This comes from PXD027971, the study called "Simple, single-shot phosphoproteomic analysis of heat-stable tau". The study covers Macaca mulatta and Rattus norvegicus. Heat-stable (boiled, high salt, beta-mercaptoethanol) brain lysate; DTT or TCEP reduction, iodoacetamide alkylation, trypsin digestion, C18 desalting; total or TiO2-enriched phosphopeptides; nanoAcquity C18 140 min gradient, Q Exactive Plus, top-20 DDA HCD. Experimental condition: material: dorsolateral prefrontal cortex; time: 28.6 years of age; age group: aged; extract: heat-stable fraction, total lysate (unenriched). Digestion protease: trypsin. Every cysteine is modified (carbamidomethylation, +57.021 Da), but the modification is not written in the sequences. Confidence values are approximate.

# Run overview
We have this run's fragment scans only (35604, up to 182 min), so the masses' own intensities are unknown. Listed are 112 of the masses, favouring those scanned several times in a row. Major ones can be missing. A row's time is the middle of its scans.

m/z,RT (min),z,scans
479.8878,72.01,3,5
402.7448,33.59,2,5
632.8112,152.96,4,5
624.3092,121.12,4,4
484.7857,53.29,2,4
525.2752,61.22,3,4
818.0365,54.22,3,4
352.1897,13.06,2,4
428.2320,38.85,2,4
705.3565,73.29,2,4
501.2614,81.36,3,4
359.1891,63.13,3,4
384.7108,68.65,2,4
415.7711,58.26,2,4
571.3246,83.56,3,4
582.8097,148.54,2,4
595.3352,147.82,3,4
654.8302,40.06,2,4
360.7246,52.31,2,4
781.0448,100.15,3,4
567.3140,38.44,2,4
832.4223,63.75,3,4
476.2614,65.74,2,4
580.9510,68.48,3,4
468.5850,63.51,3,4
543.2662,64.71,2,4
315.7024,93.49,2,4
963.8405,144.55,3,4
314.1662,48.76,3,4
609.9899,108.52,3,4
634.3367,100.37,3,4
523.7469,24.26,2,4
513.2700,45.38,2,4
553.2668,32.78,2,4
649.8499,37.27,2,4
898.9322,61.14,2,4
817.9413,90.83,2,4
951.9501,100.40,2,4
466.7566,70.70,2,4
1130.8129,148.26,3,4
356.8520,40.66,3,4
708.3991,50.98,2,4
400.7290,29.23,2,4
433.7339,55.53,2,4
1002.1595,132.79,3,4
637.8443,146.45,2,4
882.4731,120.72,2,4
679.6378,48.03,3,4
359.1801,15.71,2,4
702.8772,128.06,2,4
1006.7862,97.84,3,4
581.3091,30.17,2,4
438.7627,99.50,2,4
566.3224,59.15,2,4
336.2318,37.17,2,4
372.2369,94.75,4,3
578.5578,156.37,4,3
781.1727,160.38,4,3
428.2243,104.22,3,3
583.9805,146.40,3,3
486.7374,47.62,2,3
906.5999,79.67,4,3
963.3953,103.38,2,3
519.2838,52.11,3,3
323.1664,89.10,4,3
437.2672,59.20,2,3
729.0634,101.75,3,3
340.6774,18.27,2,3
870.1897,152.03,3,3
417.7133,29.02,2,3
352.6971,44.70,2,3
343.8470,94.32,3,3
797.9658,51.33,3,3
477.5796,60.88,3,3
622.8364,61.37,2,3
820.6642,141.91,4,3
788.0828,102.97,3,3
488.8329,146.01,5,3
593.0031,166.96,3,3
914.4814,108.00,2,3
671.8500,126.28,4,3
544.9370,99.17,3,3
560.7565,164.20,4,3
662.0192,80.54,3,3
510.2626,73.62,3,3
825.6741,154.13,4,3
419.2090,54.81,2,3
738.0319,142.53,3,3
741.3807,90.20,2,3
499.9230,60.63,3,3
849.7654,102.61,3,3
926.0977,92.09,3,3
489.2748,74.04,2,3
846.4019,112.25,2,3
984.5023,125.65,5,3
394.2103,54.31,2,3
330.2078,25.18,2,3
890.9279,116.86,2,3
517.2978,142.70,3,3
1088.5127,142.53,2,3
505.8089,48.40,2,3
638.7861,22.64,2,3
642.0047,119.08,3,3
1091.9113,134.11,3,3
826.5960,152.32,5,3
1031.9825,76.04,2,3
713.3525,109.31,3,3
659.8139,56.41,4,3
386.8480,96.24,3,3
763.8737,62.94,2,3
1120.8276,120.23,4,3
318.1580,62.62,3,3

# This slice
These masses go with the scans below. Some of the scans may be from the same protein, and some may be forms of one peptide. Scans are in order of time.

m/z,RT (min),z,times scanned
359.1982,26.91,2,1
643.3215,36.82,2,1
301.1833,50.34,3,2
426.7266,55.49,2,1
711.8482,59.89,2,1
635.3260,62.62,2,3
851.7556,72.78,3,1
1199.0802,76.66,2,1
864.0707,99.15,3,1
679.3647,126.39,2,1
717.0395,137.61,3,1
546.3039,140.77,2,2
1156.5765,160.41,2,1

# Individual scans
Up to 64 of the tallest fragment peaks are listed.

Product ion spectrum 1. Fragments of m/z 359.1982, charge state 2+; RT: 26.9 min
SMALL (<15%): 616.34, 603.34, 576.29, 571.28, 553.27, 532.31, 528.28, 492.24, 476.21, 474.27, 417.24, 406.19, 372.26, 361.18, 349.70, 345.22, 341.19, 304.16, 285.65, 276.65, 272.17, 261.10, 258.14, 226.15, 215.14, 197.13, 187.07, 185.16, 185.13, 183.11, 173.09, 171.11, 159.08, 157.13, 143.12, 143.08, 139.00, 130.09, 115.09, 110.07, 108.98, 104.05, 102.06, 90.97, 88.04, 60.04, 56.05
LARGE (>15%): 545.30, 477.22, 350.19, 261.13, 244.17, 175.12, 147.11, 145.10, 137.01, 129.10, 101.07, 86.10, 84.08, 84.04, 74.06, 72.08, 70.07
What it could be:
1. TAAALDR | tentative, 60%
2. TAVPSSR | doubtful, 25%
More than one peptide fits the precursor and some of the fragments.
From: Cadherin EGF LAG seven-pass G-type receptor 3 (Celsr3, O88278, Rattus norvegicus), if the peptide is right
Ions assigned under the best match: a1 74.06, imm L/I 86.10, imm D 88.04, a2 145.10, b2 173.09, y1 175.12, p-H2O^2+ 350.19, y4 474.27, y5-NH3 528.28, y5 545.30, y6 616.34

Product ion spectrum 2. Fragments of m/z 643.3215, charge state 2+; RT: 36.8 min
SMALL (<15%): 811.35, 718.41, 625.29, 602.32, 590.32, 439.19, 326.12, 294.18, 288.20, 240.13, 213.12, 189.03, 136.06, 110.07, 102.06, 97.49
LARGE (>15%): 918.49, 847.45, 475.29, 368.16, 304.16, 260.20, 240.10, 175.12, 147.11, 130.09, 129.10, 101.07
What it could be:
1. [-17.0265]-QQQAEKDSQIK | confident, 99%
From: Ras GTPase-activating protein SynGAP (SYNGAP1, I2CYX4)
Ions assigned: imm Q 101.07, imm E 102.06, y1-H2O 129.10, y1-NH3 130.09, y1 147.11, b2 240.10, y2 260.20, b3 368.16, b4 439.19, y4 475.29, y5 590.32, y6 718.41, b7 811.35, y7 847.45, y8 918.49

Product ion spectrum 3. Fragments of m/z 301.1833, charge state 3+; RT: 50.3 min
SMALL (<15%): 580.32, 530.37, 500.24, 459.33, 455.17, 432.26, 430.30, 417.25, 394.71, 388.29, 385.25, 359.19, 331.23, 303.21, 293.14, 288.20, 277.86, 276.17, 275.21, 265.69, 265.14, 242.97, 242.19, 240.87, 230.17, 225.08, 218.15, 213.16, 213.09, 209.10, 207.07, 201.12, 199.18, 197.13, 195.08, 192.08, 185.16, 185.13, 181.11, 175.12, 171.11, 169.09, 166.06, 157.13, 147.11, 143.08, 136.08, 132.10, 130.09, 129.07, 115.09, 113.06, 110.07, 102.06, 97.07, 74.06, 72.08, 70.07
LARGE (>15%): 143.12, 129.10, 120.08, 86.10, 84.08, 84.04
What it could be:
1. ELAEKLAK | leaning, 80%
2. VIETQLAK | doubtful, 10%
More than one peptide fits the precursor and some of the fragments.
From: SH3 domain-binding protein 4 (Sh3bp4, Q9JJS5, Rattus norvegicus), if the peptide is right
Ions assigned under the best match: y1^2+ 74.06, imm E-H2O 84.04, imm K-NH3 84.08, imm L/I 86.10, a1 102.06, y1-H2O 129.10, y1-NH3 130.09, y1 147.11, y2-NH3 201.12, y2 218.15, y4^2+ 230.17, y3 331.23, y4 459.33

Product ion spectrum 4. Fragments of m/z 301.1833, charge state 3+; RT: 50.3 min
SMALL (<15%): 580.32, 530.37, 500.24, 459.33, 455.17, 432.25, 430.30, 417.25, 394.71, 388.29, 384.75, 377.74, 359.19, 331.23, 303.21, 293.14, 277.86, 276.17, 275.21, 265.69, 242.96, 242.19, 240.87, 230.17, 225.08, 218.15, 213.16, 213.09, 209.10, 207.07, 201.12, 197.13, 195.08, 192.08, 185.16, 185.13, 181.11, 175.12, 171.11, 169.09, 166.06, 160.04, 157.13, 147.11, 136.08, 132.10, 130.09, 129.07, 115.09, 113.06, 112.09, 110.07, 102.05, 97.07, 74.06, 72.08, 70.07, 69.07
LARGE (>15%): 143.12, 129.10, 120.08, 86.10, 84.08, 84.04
What it could be:
1. ELAEKLAK | leaning, 75%
2. VIETQLAK | doubtful, 10%
More than one peptide fits the precursor and some of the fragments.
From: SH3 domain-binding protein 4 (Sh3bp4, Q9JJS5, Rattus norvegicus), if the peptide is right
Ions assigned under the best match: y1^2+ 74.06, imm E-H2O 84.04, imm K-NH3 84.08, imm L/I 86.10, a1 102.05, y1-H2O 129.10, y1-NH3 130.09, y1 147.11, y2-NH3 201.12, y2 218.15, y4^2+ 230.17, y3 331.23, y7-H2O^2+ 377.74, y4 459.33

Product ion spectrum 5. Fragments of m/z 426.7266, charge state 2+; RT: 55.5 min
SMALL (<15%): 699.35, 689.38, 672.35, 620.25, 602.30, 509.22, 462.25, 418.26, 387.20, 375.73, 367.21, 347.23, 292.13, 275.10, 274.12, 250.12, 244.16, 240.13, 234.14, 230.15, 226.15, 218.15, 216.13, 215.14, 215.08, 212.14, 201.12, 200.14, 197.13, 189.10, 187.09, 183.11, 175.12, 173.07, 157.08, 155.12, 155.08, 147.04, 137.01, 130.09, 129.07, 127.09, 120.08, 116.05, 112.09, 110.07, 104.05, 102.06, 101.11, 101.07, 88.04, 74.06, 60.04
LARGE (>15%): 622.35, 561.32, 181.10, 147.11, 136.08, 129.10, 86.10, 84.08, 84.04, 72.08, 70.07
What it could be:
1. YQVDLSK | confident, 99%
From: Sodium/potassium-transporting ATPase subunit alpha-2 (Atp1a2, P06686, Rattus norvegicus)
Ions assigned: imm S 60.04, imm V 72.08, imm Q-NH3 84.04, imm K-NH3 84.08, imm L/I 86.10, imm D 88.04, imm Q 101.07, imm K 101.11, y1-H2O 129.10, y1-NH3 130.09, imm Y 136.08, y1 147.11, y2-H2O 216.13, y2 234.14, b2-H2O 274.12, b2-NH3 275.10, b2 292.13, y3 347.23, y4 462.25, y5 561.32, y6-NH3 672.35, y6 689.38

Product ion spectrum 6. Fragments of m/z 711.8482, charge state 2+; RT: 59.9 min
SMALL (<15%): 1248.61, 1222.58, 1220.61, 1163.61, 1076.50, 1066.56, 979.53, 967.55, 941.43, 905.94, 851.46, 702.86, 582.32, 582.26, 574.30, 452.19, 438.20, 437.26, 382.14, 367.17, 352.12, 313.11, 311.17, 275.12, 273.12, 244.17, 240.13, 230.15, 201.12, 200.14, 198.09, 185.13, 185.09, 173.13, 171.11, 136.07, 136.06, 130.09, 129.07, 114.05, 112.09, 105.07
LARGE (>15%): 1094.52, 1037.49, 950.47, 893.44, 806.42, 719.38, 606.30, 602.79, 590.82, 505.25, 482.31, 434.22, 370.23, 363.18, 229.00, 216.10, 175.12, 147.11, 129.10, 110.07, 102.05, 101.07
What it could be:
1. LSQGSGSSITAAGMR | fairly confident, 90%
From: Ras GTPase-activating protein SynGAP (SYNGAP1, I2CYX4)
Ions assigned: imm Q 101.07, imm R-NH3 112.09, internal AG 129.07, a2 173.13, y1 175.12, internal SQ-H2O 198.09, b2 201.12, internal SQ 216.10, internal SQG 273.12, b3-H2O 311.17, y3 363.18, y4 434.22, y5 505.25, y13-H2O^2+ 602.79, y6 606.30, y7 719.38, y8 806.42, y9 893.44, y10 950.47, y11 1037.49, y12-H2O 1076.50, y12 1094.52, y13 1222.58

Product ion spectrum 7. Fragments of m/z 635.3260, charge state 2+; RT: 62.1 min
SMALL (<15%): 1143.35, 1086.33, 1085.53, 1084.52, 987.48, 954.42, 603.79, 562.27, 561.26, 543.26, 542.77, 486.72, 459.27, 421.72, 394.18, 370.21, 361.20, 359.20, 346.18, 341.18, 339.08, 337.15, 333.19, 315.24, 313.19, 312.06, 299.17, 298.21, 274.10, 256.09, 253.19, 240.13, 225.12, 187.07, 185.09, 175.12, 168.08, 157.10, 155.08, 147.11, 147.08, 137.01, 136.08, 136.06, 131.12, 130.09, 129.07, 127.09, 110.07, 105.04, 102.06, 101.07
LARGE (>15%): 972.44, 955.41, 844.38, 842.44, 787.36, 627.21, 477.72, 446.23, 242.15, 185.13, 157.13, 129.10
What it could be:
1. LAIQGPEDSPSR | confident, 99%
From: Myeloid leukemia factor 2 (MLF2, A0A1D5RFS9)
Ions assigned: imm Q 101.07, imm E 102.06, internal GP-CO 127.09, internal GP 155.08, internal SP-CO 157.10, a2 157.13, y1 175.12, internal SP 185.09, b2 185.13, internal IQ 242.15, b3 298.21, internal IQG 299.17, internal AIQ 313.19, y3 359.20, internal AIQG 370.21, y7^2+ 394.18, y4 446.23, y9-H2O^2+ 477.72, y9^2+ 486.72, y10^2+ 543.26, y5 561.26, y7 787.36, y8 844.38, y9-H2O 954.42, y9-NH3 955.41, y9 972.44, y10 1085.53

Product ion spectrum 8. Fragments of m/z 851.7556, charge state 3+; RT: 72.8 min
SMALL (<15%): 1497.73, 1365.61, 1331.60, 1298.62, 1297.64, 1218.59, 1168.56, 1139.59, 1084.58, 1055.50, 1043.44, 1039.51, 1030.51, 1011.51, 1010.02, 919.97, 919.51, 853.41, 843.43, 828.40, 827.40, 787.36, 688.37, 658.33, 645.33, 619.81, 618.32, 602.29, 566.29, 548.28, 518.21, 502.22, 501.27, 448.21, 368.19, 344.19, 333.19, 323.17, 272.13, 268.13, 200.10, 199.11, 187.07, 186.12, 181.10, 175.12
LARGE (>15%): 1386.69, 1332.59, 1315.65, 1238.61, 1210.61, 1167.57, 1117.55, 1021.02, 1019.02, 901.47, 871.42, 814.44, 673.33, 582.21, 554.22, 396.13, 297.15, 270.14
What it could be:
1. RDAATSAPTPAQAPTSESPVAVDASR | confident, 99%
From: Sulfhydryl oxidase (GFER, I0FMX4)
Ions assigned: y1 175.12, internal PT-H2O 181.10, internal DA 187.07, internal PT 199.11, internal AQ 200.10, internal APT 270.14, b2 272.13, internal PAQ 297.15, y3 333.19, internal PAQA 368.19, y4 448.21, internal PTPAQA 566.29, b6 602.29, y6 618.32, b13^2+ 619.81, a7 645.33, y13^2+ 658.33, b7 673.33, y8 814.44, a9 843.43, b9-H2O 853.41, b9 871.42, y9 901.47, a11 1011.51, y10 1030.51, b11 1039.51, y11 1117.55, b12 1167.57, a13 1210.61, y12 1218.59, b13 1238.61, y13-H2O 1297.64, y13-NH3 1298.62, y13 1315.65, y14 1386.69, y15-NH3 1497.73

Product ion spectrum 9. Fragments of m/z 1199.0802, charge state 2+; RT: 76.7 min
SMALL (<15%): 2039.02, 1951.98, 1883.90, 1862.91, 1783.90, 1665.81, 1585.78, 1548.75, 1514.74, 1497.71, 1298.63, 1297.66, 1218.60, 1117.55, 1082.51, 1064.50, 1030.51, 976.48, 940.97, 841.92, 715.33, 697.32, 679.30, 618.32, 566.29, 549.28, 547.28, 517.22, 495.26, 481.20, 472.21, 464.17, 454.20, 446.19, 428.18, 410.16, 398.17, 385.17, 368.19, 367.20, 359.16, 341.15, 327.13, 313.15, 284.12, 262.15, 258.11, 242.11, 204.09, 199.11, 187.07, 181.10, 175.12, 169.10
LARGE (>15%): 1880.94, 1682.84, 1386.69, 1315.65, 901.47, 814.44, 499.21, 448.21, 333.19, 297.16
Compared with scan 8, the neutral mass is about 156.10 Da lighter. Recurring here: that scan's y6, y8, y9, y10, y11, y12, y13 and y14. Shifted by that mass: that scan's b6 to 446.19 (b5 here), b7 to 517.22 (b6 here), b9 to 715.33 (b8 here), b13 to 1082.51 (b12 here).
What it could be:
1. DAATSAPTPAQAPTSESPVAVDASR | confident, 99%
From: Sulfhydryl oxidase (GFER, I0FMX4)
Ions assigned: internal AP 169.10, y1 175.12, internal PT-H2O 181.10, b2 187.07, internal PT 199.11, b3 258.11, y2 262.15, internal PAQ 297.16, y3 333.19, b4-H2O 341.15, b4 359.16, internal APTP 367.20, internal PAQA 368.19, b5-H2O 428.18, b5 446.19, y4 448.21, internal PTPAQ 495.26, b6-H2O 499.21, b6 517.22, y5 547.28, internal PTPAQA 566.29, y6 618.32, b8-H2O 697.32, b8 715.33, y8 814.44, y17^2+ 841.92, y9 901.47, y19^2+ 940.97, y20^2+ 976.48, y10 1030.51, b12-H2O 1064.50, b12 1082.51, y11 1117.55, y12 1218.60, y13-NH3 1298.63, y13 1315.65, y14 1386.69, y15-NH3 1497.71, y15 1514.74, y16 1585.78, y17-NH3 1665.81, y17 1682.84, y18 1783.90, y19-H2O 1862.91, y19 1880.94, y20 1951.98, y21 2039.02

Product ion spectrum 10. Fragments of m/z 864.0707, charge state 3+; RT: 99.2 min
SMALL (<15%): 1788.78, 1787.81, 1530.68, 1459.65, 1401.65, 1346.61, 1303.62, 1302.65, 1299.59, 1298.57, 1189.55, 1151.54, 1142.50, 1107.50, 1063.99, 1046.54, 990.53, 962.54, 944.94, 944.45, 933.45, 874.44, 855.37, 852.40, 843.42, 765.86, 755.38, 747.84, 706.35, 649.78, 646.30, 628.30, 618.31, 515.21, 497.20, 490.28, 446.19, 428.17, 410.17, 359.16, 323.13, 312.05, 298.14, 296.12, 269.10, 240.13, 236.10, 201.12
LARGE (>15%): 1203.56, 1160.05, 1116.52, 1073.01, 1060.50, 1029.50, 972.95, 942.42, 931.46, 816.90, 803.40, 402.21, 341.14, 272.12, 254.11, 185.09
What it could be:
1. SPSSSSIGGQRDELEEGAPSEAMLR | confident, 99%
From: Neuroendocrine convertase 1 (EGK_16709, G7MVG7)
Ions assigned: b2 185.09, internal SI 201.12, b3-H2O 254.11, b3 272.12, b4-H2O 341.14, b4 359.16, y7^2+ 402.21, b5-H2O 428.17, b5 446.19, y4 490.28, b6-H2O 515.21, a7 618.31, b7-H2O 628.30, b7 646.30, y6 706.35, b15^2+ 765.86, y7 803.40, y8 874.44, y9 931.46, y17^2+ 944.45, y18^2+ 972.95, y19^2+ 1029.50, y10 1060.50, y20^2+ 1073.01, y21^2+ 1116.52, b12-NH3 1142.50, y22-NH3^2+ 1151.54, y22^2+ 1160.05, y11 1189.55, y23^2+ 1203.56, y12 1302.65, b14 1401.65, b15 1530.68, b18 1787.81

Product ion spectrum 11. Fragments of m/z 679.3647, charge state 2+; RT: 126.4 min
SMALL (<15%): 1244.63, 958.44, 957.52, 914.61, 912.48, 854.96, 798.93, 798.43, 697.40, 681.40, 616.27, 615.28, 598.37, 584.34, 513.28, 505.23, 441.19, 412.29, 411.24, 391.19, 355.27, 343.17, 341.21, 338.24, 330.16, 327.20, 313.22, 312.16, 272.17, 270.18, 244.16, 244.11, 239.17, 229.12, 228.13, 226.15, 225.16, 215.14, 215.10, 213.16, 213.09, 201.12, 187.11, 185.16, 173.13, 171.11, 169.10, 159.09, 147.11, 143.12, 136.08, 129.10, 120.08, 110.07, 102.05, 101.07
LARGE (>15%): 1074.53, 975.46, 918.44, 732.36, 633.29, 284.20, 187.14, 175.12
What it could be:
1. LGLVGWVQNTDR | confident, 99%
From: Acylphosphatase (ACYP1, H9EWH1)
Ions assigned: imm Q 101.07, a2 143.12, imm W 159.09, b2 171.11, y1 175.12, internal LV-CO 185.16, internal LV 213.16, internal VQ 228.13, internal GW 244.11, internal GLV 270.18, b3 284.20, internal GLVG 327.20, internal VGW 343.17, y3 391.19, y4 505.23, y5-H2O 615.28, y5-NH3 616.27, y5 633.29, y6 732.36, y7 918.44, y8 975.46, y9 1074.53, y11 1244.63

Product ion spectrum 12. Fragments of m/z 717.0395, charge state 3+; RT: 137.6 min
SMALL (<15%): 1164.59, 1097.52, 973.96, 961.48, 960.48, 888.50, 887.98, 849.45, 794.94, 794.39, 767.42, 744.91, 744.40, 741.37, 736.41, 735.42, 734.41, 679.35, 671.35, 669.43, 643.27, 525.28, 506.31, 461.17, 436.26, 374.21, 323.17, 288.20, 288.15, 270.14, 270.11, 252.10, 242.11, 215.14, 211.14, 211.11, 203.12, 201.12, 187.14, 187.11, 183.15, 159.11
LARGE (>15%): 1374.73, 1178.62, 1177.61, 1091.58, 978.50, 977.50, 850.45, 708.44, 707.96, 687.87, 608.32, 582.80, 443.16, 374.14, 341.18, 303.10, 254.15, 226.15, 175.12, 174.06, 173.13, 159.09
What it could be:
1. M[+15.9949]EANVTIPIWQNKPHGAAR | confident, 99%
From: Mitochondrial fission regulator 1-like (Mtfr1l, Q5XII9, Rattus norvegicus)
Ions assigned: imm W 159.09, y1 175.12, y4 374.21, internal PIWQ 525.28, y10^2+ 582.80, y6 608.32, y12-NH3^2+ 679.35, y12^2+ 687.87, y7 736.41, y13^2+ 744.40, internal PIWQNK 767.42, y14^2+ 794.94, y8 850.45, y9-NH3 961.48, y9 978.50, y10 1164.59, y12 1374.73

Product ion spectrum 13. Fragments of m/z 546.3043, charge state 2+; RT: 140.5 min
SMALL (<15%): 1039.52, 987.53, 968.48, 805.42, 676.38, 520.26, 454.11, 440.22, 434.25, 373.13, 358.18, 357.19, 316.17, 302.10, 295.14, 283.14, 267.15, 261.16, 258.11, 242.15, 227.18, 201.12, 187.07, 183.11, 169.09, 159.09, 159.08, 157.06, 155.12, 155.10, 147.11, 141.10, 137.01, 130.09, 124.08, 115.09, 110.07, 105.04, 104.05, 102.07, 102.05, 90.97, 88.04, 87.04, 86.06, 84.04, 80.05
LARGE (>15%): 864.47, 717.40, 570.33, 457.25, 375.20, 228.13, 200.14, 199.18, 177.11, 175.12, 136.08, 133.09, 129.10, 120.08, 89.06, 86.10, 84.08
What it could be:
1. NLFFLPGGAR | confident, 99%
From: Sulfhydryl oxidase (GFER, I0FMX4)
Ions assigned: imm L/I 86.10, imm F 120.08, y1 175.12, a2 200.14, b2 228.13, internal LF 261.16, internal FF-CO 267.15, internal PGGA 283.14, internal FF 295.14, b3-H2O 357.19, b3-NH3 358.18, b3 375.20, y5-NH3 440.22, y5 457.25, y6 570.33, y7 717.40, y8 864.47

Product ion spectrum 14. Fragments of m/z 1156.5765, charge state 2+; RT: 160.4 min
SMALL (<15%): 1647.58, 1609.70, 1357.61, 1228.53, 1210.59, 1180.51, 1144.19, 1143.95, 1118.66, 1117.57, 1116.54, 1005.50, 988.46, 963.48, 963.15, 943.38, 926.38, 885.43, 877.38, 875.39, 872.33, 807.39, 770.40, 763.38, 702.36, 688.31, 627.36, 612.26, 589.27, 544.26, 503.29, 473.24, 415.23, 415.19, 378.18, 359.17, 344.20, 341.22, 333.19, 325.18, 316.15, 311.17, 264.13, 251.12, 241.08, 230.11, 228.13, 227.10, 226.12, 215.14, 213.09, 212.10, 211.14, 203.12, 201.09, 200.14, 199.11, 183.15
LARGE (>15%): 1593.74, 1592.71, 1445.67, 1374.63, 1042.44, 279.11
What it could be: unknown

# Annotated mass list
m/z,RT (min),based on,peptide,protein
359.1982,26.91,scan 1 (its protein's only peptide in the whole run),TAAALDR (uncertain),"Celsr3, if the peptide is right (rests on one peptide)"
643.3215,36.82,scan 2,[-17.0265]-QQQAEKDSQIK,SYNGAP1
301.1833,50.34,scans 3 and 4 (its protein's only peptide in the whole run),ELAEKLAK (uncertain),"Sh3bp4, if the peptide is right (rests on one peptide)"
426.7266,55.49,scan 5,YQVDLSK,Atp1a2
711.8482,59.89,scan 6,LSQGSGSSITAAGMR,SYNGAP1
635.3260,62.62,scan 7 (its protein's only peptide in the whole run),LAIQGPEDSPSR,MLF2 (rests on one peptide)
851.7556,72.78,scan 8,RDAATSAPTPAQAPTSESPVAVDASR,GFER
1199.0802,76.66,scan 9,DAATSAPTPAQAPTSESPVAVDASR,GFER
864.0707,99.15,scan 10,SPSSSSIGGQRDELEEGAPSEAMLR,Neuroendocrine convertase 1 (G7MVG7)
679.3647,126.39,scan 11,LGLVGWVQNTDR,ACYP1
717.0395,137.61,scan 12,M[+15.9949]EANVTIPIWQNKPHGAAR,Mtfr1l
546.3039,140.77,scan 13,NLFFLPGGAR,GFER
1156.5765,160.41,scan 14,unlabelled,-

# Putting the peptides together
- Scans 2 and 6: 2 peptides of Ras GTPase-activating protein SynGAP (SYNGAP1, I2CYX4). These scans cover residues 891-905 and 1250-1260 of its 1343 residues.
- Scans 8, 9 and 13: 3 peptides of Sulfhydryl oxidase (GFER, I0FMX4). These scans cover residues 14-23 and 42-67 of its 205 residues.